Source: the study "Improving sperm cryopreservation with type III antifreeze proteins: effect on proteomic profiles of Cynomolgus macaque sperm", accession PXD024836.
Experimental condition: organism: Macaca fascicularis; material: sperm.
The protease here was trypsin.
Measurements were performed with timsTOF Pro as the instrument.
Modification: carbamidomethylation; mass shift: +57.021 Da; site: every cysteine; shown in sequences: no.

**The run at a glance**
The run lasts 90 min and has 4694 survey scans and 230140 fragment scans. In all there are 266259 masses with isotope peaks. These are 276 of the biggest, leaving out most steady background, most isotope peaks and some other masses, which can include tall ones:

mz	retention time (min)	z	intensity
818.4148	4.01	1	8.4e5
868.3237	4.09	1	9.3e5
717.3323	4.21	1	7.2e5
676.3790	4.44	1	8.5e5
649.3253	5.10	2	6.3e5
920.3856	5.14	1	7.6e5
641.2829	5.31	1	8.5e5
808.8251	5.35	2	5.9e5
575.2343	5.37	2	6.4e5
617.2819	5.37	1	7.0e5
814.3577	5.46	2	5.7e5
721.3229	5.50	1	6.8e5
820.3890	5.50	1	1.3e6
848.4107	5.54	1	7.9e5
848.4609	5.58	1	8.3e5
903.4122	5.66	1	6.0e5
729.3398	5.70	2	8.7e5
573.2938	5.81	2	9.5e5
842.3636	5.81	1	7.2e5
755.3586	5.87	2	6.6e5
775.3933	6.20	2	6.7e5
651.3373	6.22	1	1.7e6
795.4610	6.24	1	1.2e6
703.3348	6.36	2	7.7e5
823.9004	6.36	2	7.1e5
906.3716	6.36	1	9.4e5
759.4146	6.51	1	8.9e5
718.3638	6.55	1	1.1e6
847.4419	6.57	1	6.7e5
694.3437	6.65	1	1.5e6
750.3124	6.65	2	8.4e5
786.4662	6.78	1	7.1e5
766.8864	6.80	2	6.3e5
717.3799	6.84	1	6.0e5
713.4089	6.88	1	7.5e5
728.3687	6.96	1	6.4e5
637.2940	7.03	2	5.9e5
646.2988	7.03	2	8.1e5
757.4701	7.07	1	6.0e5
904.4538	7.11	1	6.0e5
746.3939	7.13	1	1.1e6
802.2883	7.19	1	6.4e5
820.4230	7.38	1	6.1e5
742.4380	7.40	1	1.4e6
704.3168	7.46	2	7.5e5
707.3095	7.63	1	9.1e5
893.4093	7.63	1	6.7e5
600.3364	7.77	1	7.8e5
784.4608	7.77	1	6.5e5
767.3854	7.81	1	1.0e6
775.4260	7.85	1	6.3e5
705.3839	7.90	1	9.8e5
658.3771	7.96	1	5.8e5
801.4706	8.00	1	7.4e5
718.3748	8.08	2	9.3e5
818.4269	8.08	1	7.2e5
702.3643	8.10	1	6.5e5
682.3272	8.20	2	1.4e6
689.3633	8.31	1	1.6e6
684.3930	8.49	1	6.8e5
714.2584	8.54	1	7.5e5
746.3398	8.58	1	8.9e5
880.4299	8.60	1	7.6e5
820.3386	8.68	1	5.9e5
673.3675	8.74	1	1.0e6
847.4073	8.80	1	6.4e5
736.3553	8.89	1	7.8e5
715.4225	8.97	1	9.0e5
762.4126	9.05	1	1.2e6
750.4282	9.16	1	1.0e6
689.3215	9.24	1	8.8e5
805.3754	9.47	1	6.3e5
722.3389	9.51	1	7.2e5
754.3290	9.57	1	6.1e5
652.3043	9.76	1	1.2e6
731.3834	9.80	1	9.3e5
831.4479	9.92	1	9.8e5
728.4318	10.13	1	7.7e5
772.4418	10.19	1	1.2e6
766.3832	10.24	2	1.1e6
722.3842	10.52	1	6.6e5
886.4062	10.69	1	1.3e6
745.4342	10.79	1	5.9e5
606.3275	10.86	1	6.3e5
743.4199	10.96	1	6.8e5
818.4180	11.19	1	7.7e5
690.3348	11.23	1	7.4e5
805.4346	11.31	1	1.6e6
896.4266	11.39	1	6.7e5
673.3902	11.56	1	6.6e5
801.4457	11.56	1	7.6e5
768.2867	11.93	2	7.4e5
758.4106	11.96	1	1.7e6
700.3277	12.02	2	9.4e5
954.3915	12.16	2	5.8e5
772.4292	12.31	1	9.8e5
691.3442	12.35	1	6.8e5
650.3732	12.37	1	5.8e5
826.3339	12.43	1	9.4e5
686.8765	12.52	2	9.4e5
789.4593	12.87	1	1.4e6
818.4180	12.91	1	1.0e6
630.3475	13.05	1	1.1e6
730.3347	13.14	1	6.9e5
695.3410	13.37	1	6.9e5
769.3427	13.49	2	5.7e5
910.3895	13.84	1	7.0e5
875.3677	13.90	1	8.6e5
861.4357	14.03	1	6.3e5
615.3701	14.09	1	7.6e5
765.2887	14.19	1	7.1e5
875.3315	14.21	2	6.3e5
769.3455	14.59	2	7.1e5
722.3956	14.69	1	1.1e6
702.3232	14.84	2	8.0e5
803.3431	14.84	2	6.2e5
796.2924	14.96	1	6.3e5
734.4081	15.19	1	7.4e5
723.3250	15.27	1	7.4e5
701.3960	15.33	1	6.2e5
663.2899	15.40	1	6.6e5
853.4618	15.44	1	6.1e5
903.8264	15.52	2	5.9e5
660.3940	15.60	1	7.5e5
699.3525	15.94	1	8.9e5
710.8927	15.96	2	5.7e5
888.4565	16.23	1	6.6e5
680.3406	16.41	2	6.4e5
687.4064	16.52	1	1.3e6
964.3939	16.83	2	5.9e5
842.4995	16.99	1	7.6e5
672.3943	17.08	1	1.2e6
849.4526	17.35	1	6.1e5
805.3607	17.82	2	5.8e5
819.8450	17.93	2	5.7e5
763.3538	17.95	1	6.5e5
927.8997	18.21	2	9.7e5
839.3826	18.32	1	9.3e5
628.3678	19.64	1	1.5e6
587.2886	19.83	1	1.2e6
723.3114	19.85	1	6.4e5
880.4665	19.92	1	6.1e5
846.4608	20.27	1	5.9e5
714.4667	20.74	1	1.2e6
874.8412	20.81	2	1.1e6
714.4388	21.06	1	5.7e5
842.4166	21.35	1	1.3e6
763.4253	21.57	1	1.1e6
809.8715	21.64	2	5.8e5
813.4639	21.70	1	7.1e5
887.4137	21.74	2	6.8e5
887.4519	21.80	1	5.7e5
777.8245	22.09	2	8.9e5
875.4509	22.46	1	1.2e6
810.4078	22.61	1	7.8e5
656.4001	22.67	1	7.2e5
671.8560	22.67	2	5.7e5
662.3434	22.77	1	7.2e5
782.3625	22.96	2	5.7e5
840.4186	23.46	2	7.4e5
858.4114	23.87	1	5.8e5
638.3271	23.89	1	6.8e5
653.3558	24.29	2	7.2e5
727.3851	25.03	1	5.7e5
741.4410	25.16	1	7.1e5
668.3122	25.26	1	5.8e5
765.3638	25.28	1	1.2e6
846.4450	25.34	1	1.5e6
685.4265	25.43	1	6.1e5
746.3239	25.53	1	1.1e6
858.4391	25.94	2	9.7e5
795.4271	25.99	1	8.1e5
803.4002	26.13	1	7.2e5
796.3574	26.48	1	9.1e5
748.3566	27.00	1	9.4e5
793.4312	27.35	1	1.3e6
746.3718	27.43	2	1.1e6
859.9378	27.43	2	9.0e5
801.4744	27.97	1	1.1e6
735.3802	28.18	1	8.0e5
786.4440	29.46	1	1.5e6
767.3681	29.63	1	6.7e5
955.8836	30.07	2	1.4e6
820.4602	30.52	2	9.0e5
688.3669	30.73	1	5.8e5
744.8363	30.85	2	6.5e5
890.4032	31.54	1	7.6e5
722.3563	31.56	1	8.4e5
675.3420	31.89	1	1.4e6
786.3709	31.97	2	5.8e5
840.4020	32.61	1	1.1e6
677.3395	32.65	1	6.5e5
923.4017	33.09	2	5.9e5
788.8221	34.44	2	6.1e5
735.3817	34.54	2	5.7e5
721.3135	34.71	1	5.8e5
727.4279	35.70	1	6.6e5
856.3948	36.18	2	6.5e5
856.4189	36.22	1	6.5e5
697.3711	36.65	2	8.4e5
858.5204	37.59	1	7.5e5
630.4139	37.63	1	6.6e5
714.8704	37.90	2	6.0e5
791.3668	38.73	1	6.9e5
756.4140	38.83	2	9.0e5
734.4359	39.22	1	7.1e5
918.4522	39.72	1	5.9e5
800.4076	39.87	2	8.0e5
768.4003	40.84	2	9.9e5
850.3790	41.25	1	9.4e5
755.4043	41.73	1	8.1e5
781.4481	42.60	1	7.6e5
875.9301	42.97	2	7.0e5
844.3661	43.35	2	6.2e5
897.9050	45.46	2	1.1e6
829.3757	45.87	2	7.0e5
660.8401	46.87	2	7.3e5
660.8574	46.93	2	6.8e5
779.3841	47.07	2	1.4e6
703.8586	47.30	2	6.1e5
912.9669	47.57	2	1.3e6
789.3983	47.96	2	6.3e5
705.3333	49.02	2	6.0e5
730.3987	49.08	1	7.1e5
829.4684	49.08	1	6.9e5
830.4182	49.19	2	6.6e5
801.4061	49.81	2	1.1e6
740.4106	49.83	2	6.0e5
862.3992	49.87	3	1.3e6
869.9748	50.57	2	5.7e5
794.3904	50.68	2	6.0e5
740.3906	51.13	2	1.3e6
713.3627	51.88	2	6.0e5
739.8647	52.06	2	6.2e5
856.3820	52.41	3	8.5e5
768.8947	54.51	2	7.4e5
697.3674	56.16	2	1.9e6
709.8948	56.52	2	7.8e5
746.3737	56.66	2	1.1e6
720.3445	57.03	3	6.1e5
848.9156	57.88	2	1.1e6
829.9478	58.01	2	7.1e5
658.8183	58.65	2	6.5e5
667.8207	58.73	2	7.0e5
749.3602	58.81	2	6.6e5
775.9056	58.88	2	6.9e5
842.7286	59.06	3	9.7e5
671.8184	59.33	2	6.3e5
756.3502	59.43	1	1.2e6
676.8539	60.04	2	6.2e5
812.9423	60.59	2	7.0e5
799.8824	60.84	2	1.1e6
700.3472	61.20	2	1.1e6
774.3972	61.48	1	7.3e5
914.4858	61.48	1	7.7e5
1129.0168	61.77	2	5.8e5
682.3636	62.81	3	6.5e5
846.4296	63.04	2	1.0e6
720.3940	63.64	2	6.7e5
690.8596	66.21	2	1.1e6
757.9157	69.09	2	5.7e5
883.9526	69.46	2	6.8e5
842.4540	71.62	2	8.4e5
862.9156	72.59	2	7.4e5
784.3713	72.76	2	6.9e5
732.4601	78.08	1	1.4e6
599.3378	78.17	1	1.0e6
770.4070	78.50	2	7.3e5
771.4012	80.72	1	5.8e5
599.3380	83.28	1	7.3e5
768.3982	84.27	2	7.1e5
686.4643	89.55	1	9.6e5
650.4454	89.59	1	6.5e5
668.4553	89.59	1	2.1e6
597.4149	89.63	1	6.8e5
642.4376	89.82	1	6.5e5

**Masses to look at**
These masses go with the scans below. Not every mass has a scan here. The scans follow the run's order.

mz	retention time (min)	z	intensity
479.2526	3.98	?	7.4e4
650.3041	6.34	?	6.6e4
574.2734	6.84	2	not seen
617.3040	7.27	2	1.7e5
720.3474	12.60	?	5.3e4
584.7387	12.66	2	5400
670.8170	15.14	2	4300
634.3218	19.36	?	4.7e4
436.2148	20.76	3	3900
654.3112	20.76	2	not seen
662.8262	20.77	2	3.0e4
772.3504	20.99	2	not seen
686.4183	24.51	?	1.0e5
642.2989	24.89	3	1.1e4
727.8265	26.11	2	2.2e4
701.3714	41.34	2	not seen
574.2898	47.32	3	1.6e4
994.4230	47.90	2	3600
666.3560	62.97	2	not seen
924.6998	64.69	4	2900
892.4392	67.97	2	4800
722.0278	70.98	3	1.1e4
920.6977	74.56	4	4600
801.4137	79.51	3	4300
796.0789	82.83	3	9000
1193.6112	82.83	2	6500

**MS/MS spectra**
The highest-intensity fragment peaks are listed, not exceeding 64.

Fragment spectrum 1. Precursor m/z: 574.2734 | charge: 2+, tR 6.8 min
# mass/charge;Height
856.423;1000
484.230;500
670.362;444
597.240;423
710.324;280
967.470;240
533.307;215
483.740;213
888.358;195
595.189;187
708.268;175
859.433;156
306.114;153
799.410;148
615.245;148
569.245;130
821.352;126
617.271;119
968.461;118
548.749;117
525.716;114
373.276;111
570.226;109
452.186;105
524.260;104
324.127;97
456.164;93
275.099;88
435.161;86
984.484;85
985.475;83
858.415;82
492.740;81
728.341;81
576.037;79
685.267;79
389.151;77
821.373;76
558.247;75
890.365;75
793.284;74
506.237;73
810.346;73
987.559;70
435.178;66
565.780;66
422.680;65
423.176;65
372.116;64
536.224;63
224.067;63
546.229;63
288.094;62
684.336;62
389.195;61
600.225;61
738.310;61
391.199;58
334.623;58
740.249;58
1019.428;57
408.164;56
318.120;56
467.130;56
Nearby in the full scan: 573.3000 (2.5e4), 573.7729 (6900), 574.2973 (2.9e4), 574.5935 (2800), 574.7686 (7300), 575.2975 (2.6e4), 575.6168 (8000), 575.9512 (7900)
Ranking:
1. YQGEHCLLK (0.99)
Peak labels: y3 at 373.276, y4 at 533.307, y5 at 670.362, y6 at 799.410, y7 at 856.423, y8 at 984.484, y8++ at 492.740, b5 at 615.245, b7 at 888.358, y6-H2O++ at 391.199, y8-H2O++ at 483.740, y8-NH3++ at 484.230, b2-NH3 at 275.099, b5-H2O at 597.240, int GEH-H2O at 306.114, int GEH at 324.127, int QGEH at 452.186, int HCLL at 524.260

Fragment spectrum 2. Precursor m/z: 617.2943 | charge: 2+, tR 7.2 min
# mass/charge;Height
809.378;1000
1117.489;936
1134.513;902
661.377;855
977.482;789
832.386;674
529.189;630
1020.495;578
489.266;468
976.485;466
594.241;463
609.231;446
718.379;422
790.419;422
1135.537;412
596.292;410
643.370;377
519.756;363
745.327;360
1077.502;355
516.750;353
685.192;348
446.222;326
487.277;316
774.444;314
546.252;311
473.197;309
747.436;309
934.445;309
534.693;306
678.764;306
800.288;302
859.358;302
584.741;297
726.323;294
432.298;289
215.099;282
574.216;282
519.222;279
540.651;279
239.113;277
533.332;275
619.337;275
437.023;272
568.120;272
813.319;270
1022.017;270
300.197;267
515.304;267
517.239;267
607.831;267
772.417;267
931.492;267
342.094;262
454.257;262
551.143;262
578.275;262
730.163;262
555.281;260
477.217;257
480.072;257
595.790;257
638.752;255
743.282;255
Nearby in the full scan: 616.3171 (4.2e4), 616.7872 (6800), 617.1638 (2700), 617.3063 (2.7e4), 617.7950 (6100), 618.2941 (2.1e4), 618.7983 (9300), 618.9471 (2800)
Ranking:
1. VDDNEETIK[+43.0058]K (0.30)
2. VGGTSDVEVNEK (0.10)
3. VDDNEETIKK[+43.0058] (0.05)
Peak labels for the leading candidate: y5 at 661.377, y6 at 790.419, y9 at 1134.513, b2 at 215.099, y5-H2O at 643.370, y6-H2O at 772.417, y9-NH3 at 1117.489

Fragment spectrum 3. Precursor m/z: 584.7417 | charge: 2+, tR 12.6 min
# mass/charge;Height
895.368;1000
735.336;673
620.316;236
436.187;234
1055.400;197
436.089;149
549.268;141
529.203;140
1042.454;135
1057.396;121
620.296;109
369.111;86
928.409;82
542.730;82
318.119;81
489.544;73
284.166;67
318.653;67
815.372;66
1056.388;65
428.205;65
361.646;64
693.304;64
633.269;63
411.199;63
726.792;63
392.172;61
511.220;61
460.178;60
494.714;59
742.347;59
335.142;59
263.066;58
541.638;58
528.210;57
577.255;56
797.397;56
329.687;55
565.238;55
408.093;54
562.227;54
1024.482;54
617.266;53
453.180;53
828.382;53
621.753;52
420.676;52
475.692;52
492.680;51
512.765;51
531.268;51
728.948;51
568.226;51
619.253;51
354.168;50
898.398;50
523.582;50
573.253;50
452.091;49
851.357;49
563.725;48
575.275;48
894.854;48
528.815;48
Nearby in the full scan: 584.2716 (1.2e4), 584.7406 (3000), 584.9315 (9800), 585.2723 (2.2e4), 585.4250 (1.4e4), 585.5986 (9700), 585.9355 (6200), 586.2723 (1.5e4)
Ranking:
1. LCCDALTCR (0.99)
Peak labels: y2 at 335.142, y3 at 436.187, y4 at 549.268, y5 at 620.316, y6 at 735.336, y7 at 895.368, y8 at 1055.400, y8++ at 528.210, y2-NH3 at 318.119, y4-H2O at 531.268, int CCD at 436.089

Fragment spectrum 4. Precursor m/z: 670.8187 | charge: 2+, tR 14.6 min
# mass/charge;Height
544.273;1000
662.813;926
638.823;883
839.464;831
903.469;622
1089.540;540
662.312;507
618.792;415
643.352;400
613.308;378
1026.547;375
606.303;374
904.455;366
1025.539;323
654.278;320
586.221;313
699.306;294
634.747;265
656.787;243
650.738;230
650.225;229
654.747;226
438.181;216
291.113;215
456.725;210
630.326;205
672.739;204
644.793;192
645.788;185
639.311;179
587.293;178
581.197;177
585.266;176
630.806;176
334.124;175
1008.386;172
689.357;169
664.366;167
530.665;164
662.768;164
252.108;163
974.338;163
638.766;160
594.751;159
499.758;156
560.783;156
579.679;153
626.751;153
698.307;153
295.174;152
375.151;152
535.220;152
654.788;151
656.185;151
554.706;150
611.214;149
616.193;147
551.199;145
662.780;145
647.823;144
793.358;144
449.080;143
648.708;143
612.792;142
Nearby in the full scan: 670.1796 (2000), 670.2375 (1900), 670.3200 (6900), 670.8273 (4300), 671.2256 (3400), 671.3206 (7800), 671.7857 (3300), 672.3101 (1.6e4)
Ranking:
1. NHWM[+15.9949]LVTGNPR (0.90)
Peak labels: y5 at 544.273, y6 at 643.352, y8 at 903.469, y9 at 1089.540, b2 at 252.108, b3 at 438.181, b5 at 698.307, y8-CH4SO at 839.464, precursor-NH3++ at 662.312

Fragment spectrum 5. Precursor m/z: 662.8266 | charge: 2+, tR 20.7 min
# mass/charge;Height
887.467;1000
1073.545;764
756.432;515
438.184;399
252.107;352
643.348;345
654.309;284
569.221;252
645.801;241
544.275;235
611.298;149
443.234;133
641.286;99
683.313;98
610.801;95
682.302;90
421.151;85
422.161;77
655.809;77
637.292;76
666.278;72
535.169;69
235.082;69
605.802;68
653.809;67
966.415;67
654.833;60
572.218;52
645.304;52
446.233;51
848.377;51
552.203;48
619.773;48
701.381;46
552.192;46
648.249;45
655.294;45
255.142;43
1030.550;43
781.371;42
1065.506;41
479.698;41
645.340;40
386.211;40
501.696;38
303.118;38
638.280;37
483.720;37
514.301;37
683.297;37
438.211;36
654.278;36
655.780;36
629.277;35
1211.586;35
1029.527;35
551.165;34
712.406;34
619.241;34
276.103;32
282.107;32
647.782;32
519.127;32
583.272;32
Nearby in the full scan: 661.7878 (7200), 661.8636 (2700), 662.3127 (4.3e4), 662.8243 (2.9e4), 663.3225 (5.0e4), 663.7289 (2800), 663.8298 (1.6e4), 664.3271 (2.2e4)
Against scan 4, the neutral mass is about 15.98 Da lighter. Shared peaks include scan 4's b2, b3, y5 and y6. Shifted by that mass: scan 4's y8 to 887.467, y9 to 1073.545.
Ranking:
1. NHWMLVTGNPR (0.99)
Peak labels: y3 at 386.211, y4 at 443.234, y5 at 544.275, y6 at 643.348, y7 at 756.432, y8 at 887.467, y9 at 1073.545, y10++ at 605.802, b2 at 252.107, b3 at 438.184, b4 at 569.221, b5 at 682.302, b6 at 781.371, y2-NH3 at 255.142, b2-NH3 at 235.082, b3-NH3 at 421.151, b4-NH3 at 552.203, precursor-H2O++ at 653.809, precursor-NH3++ at 654.309

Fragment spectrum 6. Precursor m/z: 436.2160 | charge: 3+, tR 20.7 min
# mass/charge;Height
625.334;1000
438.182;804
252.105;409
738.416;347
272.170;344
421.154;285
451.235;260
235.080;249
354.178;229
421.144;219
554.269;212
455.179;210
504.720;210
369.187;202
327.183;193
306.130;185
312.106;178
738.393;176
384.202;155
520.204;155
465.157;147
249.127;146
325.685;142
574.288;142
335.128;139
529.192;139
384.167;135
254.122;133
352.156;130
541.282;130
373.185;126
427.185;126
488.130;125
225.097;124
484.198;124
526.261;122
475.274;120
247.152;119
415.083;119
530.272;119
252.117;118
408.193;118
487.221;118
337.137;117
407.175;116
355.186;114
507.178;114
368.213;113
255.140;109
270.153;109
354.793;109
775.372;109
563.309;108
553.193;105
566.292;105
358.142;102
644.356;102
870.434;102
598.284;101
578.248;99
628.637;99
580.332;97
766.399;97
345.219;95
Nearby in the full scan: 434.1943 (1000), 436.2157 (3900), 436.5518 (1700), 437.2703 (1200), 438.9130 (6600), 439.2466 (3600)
Against scan 5, the neutral mass is about 18.01 Da lighter. The peaks in common include scan 5's b2 and b3. Moved by the same mass: that scan's y5 to 526.261, y6 to 625.334, y7 to 738.416.
Ranking:
1. NHWMLVT[-18.0106]GNPR (0.65)
Peak labels: y2 at 272.170, y5 at 526.261, y6 at 625.334, y7 at 738.416, b2 at 252.105, b3 at 438.182, y2-NH3 at 255.140, y3-NH3 at 369.187, b2-NH3 at 235.080, b3-NH3 at 421.154, int T[-18.0106]GNP at 352.156, int HWM at 455.179, int WMLV at 530.272

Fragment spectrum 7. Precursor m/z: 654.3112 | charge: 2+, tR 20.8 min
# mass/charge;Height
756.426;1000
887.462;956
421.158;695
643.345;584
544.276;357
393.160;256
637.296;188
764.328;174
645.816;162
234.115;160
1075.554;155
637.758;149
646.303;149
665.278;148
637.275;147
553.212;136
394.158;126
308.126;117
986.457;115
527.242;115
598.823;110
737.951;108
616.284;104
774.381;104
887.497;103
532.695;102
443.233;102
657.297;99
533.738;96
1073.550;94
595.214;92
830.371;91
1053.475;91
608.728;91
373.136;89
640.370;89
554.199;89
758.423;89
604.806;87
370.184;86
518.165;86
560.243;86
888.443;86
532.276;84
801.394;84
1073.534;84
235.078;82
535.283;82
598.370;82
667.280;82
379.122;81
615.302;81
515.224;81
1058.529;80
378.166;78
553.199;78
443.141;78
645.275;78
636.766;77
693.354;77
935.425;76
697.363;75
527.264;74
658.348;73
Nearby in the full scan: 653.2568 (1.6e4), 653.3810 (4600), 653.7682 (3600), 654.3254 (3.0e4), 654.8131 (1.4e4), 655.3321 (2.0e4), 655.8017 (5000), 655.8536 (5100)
Compared with scan 5, the neutral mass is about 17.03 Da lighter. Recurring here: scan 5's y4, y5, y6, y7, y8 and y9. Moved by the same mass: that scan's b2 to 235.078, b3 to 421.158, b5 to 665.278.
Ranking:
1. N[-17.0265]HWMLVTGNPR (0.75)
Peak labels: y4 at 443.233, y5 at 544.276, y6 at 643.345, y7 at 756.426, y8 at 887.462, y9 at 1073.550, b2 at 235.078, b3 at 421.158, b5 at 665.278, a3 at 393.160

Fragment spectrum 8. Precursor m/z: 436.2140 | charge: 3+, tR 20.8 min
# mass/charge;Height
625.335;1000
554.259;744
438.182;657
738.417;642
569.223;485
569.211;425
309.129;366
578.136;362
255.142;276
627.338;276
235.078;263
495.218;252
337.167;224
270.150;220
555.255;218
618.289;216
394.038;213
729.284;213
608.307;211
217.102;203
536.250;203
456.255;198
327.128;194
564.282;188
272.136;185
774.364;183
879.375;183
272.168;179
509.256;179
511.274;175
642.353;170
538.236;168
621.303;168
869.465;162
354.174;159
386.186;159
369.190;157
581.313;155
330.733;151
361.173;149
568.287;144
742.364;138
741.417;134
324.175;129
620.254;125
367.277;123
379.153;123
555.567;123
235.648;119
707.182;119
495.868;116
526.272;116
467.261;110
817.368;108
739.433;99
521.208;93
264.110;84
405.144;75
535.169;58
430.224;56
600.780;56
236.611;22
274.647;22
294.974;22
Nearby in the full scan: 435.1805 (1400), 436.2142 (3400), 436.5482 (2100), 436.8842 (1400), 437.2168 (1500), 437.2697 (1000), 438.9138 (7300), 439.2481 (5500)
Against scan 5, the neutral mass is about 18.02 Da lighter. Recurring here: that scan's b3 and b4. Moved by the same mass: scan 5's y6 to 625.335, y7 to 738.417, y8 to 869.465.
Ranking:
1. NHWMLVT[-18.0106]GNPR (0.85)
Peak labels: y2 at 272.168, y5 at 526.272, y6 at 625.335, y7 at 738.417, y8 at 869.465, b3 at 438.182, b4 at 569.223, y2-NH3 at 255.142, y3-NH3 at 369.190, y6-NH3 at 608.307, b2-NH3 at 235.078, int VT[-18.0106]GN at 354.174

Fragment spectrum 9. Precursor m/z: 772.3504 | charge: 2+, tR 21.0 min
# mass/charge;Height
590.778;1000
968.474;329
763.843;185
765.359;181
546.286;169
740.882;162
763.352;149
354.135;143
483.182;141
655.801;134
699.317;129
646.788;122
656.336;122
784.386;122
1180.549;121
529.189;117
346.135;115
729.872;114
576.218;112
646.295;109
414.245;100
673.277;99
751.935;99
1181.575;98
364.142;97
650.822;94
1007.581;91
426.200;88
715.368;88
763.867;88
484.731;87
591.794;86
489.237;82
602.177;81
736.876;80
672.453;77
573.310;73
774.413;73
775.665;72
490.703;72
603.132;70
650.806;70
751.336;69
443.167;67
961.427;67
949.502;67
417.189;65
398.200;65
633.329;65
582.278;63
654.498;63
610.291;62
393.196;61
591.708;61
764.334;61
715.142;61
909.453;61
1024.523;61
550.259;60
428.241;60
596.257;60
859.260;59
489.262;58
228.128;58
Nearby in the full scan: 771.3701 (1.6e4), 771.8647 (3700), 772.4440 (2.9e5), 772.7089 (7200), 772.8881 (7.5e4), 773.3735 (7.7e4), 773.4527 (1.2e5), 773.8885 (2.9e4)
Ranking:
1. FSEPDPSHTLEER (0.80)
Peak labels: y4 at 546.286, y6 at 784.386, y8 at 968.474, y10 at 1180.549, y10++ at 590.778, b5 at 576.218, b6 at 673.277, y11-H2O++ at 646.295, y11-NH3++ at 646.788, b3-H2O at 346.135, b9-H2O++ at 490.703, precursor-H2O++ at 763.352, precursor-NH3++ at 763.843

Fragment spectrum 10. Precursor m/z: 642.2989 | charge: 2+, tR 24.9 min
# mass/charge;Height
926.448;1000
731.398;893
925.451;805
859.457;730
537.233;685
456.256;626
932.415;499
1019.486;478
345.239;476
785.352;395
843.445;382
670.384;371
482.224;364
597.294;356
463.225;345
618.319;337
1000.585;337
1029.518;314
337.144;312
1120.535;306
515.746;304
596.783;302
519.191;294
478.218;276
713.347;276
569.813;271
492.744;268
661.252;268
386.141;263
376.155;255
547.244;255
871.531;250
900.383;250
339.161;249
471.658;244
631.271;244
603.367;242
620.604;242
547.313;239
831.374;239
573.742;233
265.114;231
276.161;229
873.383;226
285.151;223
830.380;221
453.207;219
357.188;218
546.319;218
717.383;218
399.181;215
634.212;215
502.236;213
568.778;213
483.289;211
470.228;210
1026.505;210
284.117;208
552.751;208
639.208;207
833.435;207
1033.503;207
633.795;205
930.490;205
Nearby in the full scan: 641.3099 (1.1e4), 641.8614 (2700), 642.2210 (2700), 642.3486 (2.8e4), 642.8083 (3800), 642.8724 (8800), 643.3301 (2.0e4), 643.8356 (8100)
Ranking:
1. YTCQEWAVVK (0.70)
Peak labels: y6 at 731.398, y7 at 859.457, y8 at 1019.486, y9 at 1120.535, b2 at 265.114, precursor-NH3++ at 633.795

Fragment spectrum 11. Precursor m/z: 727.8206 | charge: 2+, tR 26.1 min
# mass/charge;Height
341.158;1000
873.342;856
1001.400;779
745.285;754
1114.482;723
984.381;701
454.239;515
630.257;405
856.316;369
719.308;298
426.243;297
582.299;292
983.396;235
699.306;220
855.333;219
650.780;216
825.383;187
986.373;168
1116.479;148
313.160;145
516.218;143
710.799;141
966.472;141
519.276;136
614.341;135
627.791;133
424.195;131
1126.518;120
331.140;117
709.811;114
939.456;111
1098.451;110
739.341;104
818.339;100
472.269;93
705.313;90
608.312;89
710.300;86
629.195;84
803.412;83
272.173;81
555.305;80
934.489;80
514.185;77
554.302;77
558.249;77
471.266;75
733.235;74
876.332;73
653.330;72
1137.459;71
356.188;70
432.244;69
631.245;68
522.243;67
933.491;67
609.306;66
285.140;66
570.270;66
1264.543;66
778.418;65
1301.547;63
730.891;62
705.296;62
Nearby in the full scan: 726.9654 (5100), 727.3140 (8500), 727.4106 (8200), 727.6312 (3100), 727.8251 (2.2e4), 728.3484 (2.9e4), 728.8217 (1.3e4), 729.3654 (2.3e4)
Ranking:
1. GPWLQQDNCSLH (0.99)
Peak labels: y3 at 356.188, y4 at 516.218, y5 at 630.257, y6 at 745.285, y7 at 873.342, y8 at 1001.400, y9 at 1114.482, y10++ at 650.780, y11++ at 699.306, b3 at 341.158, b4 at 454.239, b5 at 582.299, b7 at 825.383, y7-H2O at 855.333, y7-NH3 at 856.316, y8-H2O at 983.396, y8-NH3 at 984.381, a3 at 313.160, a4 at 426.243, a5 at 554.302, precursor-NH3++ at 719.308, int PWLQQ at 653.330

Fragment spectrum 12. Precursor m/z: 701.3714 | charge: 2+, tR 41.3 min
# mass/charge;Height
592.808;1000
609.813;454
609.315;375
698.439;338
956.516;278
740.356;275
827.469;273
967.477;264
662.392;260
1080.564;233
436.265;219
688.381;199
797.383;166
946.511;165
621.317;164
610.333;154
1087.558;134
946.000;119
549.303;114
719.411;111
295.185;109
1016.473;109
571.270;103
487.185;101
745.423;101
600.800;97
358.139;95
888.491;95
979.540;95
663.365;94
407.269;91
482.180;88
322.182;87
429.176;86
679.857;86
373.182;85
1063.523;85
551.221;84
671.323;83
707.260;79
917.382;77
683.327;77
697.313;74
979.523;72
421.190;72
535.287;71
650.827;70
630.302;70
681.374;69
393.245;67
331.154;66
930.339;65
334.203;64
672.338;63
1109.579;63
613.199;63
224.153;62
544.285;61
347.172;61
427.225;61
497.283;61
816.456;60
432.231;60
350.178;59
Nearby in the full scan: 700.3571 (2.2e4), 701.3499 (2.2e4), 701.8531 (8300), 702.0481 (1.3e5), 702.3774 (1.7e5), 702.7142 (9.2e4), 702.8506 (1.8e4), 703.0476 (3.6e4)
Ranking:
1. LAHLNLGPYEFK (0.99)
Peak labels: y5 at 683.327, y6 at 740.356, y7++ at 427.225, y8 at 967.477, y9 at 1080.564, y10++ at 609.315, b3 at 322.182, b5 at 549.303, b6 at 662.392, b7 at 719.411, b8 at 816.456, b9 at 979.540, y9-NH3 at 1063.523, y10-NH3++ at 600.800, y10++ iso1 at 609.813

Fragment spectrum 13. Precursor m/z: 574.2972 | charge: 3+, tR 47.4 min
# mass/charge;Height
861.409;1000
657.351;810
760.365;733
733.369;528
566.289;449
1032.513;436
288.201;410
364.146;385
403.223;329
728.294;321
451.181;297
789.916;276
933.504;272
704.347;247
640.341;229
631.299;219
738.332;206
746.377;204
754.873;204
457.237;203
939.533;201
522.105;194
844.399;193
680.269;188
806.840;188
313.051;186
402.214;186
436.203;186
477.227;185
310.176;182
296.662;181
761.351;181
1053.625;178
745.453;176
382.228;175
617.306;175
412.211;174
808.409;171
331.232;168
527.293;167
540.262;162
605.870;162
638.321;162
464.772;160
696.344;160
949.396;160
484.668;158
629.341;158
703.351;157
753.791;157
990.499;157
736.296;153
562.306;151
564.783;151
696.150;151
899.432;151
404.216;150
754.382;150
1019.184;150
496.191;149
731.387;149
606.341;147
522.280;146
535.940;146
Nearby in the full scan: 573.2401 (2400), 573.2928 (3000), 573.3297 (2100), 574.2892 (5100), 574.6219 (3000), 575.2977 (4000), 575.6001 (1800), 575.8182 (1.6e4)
Ranking:
1. VLTDFIK[+43.0058]TGHYDLR (0.90)
Peak labels: y2 at 288.201, y3 at 403.223, y4 at 566.289, y5 at 703.351, y6 at 760.365, y7 at 861.409, y8 at 1032.513, y11++ at 704.347, y12++ at 754.873, y7-NH3 at 844.399, y9-NH3++ at 564.783, y10-NH3++ at 638.321, int TDF at 364.146, int LTDF at 477.227

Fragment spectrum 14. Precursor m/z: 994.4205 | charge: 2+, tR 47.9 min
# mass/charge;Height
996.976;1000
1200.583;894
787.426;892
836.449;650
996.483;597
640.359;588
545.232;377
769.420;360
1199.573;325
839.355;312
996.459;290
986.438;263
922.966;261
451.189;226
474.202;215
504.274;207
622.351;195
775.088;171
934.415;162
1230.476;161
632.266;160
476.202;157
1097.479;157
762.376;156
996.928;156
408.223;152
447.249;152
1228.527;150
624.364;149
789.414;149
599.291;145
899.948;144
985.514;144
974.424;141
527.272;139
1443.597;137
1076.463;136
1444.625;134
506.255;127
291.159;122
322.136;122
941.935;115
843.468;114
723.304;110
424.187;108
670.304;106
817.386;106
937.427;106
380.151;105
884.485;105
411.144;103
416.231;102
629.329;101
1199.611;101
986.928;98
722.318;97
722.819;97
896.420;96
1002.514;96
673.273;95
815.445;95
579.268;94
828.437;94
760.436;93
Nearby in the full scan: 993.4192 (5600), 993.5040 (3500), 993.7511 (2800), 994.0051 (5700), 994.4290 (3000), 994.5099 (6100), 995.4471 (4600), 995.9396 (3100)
Ranking:
1. FYYASGAMYDGEWVSNK (0.99)
Peak labels: y4 at 447.249, y6 at 762.376, y8 at 934.415, y9 at 1097.479, y10 at 1228.527, y13 at 1443.597, y13++ at 722.318, y15++ at 839.355, b3 at 474.202, b4 at 545.232, b5 at 632.266, y13++ iso1 at 722.819
Apparently also in the isolation window: AAPSVTLFPPSSEELQANK/2 at m/z 993.50, with b7 at 640.359, b8 at 787.426, b9 at 884.485, y11 at 1199.573

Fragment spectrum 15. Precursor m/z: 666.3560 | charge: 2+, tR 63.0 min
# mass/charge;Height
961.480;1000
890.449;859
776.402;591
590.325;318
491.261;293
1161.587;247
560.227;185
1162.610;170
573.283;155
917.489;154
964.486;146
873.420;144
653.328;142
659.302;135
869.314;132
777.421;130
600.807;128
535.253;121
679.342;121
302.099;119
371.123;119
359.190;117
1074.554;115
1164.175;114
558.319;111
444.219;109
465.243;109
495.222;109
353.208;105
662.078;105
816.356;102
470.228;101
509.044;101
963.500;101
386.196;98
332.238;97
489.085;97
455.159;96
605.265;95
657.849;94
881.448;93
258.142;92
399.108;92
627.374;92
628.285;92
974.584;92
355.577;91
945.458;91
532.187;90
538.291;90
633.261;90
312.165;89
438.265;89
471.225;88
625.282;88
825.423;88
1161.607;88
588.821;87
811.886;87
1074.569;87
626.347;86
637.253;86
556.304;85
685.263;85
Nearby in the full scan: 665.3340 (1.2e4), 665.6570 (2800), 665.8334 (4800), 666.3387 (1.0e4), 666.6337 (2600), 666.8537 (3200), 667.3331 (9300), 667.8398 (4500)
Ranking:
1. GISLANWVCLAK (0.99)
Peak labels: y4 at 491.261, y5 at 590.325, y6 at 776.402, y7 at 890.449, y8 at 961.480, y9 at 1074.569, y10 at 1161.607, b3 at 258.142, b6 at 556.304, y7-NH3 at 873.420, b6-H2O at 538.291, precursor-NH3++ at 657.849, int NWVC at 560.227

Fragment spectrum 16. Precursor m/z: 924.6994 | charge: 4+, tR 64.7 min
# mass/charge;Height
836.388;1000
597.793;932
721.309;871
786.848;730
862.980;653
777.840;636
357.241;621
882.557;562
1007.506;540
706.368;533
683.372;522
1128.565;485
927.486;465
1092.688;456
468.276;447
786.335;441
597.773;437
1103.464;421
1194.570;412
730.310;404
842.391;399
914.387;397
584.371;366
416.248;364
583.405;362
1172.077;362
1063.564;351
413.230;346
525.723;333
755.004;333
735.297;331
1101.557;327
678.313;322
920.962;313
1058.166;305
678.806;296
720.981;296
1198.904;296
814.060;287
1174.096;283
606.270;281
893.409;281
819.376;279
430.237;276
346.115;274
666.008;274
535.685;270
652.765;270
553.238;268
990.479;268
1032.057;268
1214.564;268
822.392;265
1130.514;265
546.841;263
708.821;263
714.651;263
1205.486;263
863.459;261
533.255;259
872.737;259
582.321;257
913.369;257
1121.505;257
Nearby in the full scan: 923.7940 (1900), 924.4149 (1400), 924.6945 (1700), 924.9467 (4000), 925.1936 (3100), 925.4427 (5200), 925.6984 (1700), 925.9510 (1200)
Ranking:
1. TATRPGVYYGQCSEICGANHSFM[+15.9949]PIVAELIPLK (0.90)
Peak labels: y3 at 357.241, y5 at 583.405, y8 at 882.557, y10 at 1092.688, y10++ at 546.841, y15++ at 862.980, y19++ at 1063.564, y32+++ at 1198.904, b4 at 430.237, b7 at 683.372, b11 at 1194.570, b11++ at 597.793, b15++ at 842.391, b20-NH3++ at 1103.464, int GQC at 346.115

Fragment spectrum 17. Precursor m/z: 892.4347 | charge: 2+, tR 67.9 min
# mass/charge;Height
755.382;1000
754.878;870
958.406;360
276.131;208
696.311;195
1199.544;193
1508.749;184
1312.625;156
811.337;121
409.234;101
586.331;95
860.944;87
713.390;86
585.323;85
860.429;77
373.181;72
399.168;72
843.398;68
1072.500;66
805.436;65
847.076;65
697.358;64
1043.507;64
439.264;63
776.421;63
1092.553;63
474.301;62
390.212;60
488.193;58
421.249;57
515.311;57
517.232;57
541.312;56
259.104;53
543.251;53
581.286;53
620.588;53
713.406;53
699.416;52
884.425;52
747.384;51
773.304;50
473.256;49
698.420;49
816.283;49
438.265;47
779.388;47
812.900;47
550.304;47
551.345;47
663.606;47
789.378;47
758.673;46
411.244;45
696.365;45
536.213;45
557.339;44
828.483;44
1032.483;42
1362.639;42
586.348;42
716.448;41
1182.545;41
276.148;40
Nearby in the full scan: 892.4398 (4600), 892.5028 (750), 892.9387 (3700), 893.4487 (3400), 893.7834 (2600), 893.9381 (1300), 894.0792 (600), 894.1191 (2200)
Ranking:
1. FQPVIQLFDDN[+0.9840]GYVK (0.95)
Peak labels: y5 at 581.286, y6 at 696.311, y7 at 811.337, y8 at 958.406, y10 at 1199.544, y11 at 1312.625, y13 at 1508.749, y13++ at 754.878, b2 at 276.131, b3 at 373.181, b6 at 713.390, b2-NH3 at 259.104, b6-NH3 at 696.365, int QPVI at 438.265, int PVIQL at 551.345, int PVIQLF at 698.420, y13++ iso1 at 755.382

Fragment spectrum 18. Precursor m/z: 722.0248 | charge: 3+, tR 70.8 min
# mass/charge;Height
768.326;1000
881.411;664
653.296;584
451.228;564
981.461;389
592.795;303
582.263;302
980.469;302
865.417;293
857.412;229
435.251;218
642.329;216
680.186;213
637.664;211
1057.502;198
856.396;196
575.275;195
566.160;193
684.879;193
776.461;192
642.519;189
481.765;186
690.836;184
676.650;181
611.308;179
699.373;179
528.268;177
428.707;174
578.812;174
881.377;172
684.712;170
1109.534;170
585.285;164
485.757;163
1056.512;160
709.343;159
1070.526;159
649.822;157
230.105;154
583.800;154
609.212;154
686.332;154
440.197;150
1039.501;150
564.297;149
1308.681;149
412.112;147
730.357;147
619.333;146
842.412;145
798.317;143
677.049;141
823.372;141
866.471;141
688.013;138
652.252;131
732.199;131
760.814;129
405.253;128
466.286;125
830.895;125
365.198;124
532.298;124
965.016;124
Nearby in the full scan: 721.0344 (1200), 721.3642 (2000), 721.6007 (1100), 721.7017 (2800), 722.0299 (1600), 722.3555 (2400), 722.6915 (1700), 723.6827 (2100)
Ranking:
1. KNLDQEQLSQVLDAMFER (0.90)
Peak labels: y3 at 451.228, y4 at 582.263, y5 at 653.296, y6 at 768.326, y7 at 881.411, y8 at 980.469, y11 at 1308.681, b7 at 856.396, b7++ at 428.707, b9 at 1056.512, b10++ at 592.795, b11++ at 642.329, b15++ at 857.412, b9-NH3 at 1039.501, b10-H2O++ at 583.800

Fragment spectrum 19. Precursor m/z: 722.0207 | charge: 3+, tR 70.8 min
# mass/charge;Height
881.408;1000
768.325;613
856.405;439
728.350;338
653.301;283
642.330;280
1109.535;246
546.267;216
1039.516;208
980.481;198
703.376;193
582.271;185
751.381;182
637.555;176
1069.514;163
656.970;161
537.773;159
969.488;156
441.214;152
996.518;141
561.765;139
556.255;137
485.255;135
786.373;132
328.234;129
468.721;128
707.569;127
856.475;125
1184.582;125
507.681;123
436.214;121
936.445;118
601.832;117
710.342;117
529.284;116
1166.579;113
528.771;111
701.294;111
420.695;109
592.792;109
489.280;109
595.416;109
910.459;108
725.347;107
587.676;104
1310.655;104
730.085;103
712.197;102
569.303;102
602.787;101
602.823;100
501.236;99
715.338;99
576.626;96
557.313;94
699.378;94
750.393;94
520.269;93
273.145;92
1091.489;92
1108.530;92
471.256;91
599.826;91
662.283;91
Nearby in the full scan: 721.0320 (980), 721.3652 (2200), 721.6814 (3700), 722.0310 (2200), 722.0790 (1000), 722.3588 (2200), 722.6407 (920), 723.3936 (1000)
The same precursor as scan 18 and at about the same time. Shared peaks include that scan's b7, b10++, b11++, y4, y5, y6, y7 and y8.
Ranking:
1. KNLDQEQLSQVLDAMFER (0.99)
Peak labels: y4 at 582.271, y5 at 653.301, y6 at 768.325, y7 at 881.408, y7++ at 441.214, y8 at 980.481, y9 at 1108.530, b4 at 471.256, b6 at 728.350, b7 at 856.405, b8 at 969.488, b8++ at 485.255, b9++ at 528.771, b10 at 1184.582, b10++ at 592.792, b11++ at 642.330, y9-NH3 at 1091.489, y9-NH3++ at 546.267, b6-H2O at 710.342, b9-NH3 at 1039.516, b10-H2O at 1166.579, a3 at 328.234

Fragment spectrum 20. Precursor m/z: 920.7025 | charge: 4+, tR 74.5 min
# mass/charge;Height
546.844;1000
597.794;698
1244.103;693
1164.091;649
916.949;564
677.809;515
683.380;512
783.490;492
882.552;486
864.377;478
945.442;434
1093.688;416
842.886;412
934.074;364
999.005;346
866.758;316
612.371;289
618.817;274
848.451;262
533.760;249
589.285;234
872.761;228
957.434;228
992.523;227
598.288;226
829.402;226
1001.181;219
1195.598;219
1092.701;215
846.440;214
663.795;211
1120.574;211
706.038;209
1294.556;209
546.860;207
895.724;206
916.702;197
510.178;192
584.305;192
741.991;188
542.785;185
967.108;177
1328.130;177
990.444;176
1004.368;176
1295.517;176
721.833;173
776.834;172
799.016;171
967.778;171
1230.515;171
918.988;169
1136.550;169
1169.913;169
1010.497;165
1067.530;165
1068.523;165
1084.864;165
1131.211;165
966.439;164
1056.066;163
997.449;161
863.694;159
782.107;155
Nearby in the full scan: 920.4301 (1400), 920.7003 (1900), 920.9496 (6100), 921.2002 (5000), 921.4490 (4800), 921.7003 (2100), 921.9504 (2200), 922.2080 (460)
Against scan 16, this peptide measures about 15.99 Da lighter. Shared peaks include scan 16's b7, b11++, y8 and y10.
Ranking:
1. TATRPGVYYGQCSEICGANHSFMPIVAELIPLK (0.90)
Peak labels: y7 at 783.490, y8 at 882.552, y10 at 1092.701, y10++ at 546.860, y11++ at 612.371, y17++ at 918.988, y18++ at 999.005, y22+++ at 829.402, y25+++ at 945.442, y31+++ at 1169.913, b6 at 584.305, b7 at 683.380, b8 at 846.440, b10++ at 533.760, b11++ at 597.794, b12++ at 677.809, b23++ at 1294.556, b24+++ at 895.724, b26+++ at 966.439, b11-NH3++ at 589.285, b14-H2O++ at 776.834

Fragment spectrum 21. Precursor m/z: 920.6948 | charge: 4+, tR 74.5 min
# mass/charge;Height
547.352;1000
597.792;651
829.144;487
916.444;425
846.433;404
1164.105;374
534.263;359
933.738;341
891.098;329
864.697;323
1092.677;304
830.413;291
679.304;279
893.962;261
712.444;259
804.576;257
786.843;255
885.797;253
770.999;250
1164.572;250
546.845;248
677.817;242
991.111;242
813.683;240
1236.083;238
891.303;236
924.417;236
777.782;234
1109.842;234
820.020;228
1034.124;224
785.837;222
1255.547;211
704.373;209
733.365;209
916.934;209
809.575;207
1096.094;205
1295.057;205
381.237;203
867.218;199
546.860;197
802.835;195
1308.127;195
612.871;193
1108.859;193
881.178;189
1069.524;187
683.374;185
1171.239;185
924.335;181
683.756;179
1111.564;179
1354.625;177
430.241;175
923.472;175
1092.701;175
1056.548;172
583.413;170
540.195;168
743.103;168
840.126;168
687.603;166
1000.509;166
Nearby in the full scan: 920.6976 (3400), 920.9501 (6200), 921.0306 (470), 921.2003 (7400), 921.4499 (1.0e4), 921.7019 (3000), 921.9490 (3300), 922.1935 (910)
The same precursor as scan 20 and at about the same time. Recurring here: that scan's b7, b8, b11++, b12++, y10 and y10++.
Ranking:
1. TATRPGVYYGQCSEICGANHSFMPIVAELIPLK (0.60)
Peak labels: y5 at 583.413, y6 at 712.444, y10 at 1092.701, y10++ at 546.860, y24+++ at 891.098, b4 at 430.241, b7 at 683.374, b8 at 846.433, b11++ at 597.792, b12 at 1354.625, b12++ at 677.817, b14++ at 785.837, y20-NH3++ at 1111.564, precursor-NH3++++ at 916.444

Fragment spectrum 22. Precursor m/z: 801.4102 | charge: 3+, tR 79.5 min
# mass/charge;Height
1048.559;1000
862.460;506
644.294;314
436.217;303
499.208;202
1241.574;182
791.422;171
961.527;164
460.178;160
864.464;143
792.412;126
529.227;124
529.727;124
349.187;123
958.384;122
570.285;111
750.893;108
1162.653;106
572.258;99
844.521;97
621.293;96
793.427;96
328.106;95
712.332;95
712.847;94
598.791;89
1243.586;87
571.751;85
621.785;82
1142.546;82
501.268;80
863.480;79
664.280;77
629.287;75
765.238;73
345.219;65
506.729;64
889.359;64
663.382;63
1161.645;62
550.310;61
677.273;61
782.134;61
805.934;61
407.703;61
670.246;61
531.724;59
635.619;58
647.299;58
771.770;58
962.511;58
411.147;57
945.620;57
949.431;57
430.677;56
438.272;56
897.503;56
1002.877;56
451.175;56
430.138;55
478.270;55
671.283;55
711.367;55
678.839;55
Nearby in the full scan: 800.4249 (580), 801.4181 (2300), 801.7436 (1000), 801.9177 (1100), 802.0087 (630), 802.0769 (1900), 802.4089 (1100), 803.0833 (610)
Ranking:
1. LAPASGM[+15.9949]PTGENVISVAELISAMK (0.90)
Peak labels: y3 at 349.187, y4 at 436.217, y7 at 791.422, y8 at 862.460, y9 at 961.527, y10 at 1048.559, y11 at 1161.645, b7 at 644.294, b13 at 1241.574, int PASGM[+15.9949] at 460.178, int PTGEN at 499.208

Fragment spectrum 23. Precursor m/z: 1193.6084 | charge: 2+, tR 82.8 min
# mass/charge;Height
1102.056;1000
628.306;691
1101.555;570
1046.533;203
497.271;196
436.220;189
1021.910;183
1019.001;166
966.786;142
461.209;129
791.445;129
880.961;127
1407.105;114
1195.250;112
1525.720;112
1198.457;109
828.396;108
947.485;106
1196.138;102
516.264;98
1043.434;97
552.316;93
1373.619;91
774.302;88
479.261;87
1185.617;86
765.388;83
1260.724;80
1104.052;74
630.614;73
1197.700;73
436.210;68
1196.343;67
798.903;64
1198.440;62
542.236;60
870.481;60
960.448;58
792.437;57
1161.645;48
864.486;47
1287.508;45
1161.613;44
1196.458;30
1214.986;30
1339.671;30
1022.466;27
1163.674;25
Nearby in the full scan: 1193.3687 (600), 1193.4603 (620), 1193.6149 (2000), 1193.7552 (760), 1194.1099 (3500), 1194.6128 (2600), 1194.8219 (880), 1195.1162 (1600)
Ranking:
1. LAPASGMPTGENVISVAELISAMK (0.90)
Peak labels: y4 at 436.220, y7 at 791.445, y11 at 1161.645, y12 at 1260.724, y22++ at 1101.555, b6 at 497.271, b7 at 628.306, b6-H2O at 479.261, y22++ iso1 at 1102.056

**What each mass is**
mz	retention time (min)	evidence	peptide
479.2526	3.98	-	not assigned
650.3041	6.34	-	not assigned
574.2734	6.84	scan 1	YQGEHCLLK
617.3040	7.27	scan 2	VDDNEETIK[+43.0058]K (only a guess)
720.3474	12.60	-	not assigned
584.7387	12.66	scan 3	LCCDALTCR
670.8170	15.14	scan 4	NHWM[+15.9949]LVTGNPR
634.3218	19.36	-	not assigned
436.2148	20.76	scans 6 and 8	NHWMLVT[-18.0106]GNPR
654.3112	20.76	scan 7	N[-17.0265]HWMLVTGNPR (uncertain)
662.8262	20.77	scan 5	NHWMLVTGNPR
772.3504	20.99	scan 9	FSEPDPSHTLEER (uncertain)
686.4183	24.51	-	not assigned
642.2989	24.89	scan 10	YTCQEWAVVK (uncertain)
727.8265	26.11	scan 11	GPWLQQDNCSLH
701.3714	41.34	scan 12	LAHLNLGPYEFK
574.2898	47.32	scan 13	VLTDFIK[+43.0058]TGHYDLR
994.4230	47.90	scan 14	FYYASGAMYDGEWVSNK
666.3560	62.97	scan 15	GISLANWVCLAK
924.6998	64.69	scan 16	TATRPGVYYGQCSEICGANHSFM[+15.9949]PIVAELIPLK
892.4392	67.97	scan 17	FQPVIQLFDDN[+0.9840]GYVK
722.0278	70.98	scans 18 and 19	KNLDQEQLSQVLDAMFER
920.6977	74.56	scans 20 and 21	TATRPGVYYGQCSEICGANHSFMPIVAELIPLK
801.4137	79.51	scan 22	LAPASGM[+15.9949]PTGENVISVAELISAMK
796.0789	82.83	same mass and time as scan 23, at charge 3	LAPASGMPTGENVISVAELISAMK
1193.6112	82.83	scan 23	LAPASGMPTGENVISVAELISAMK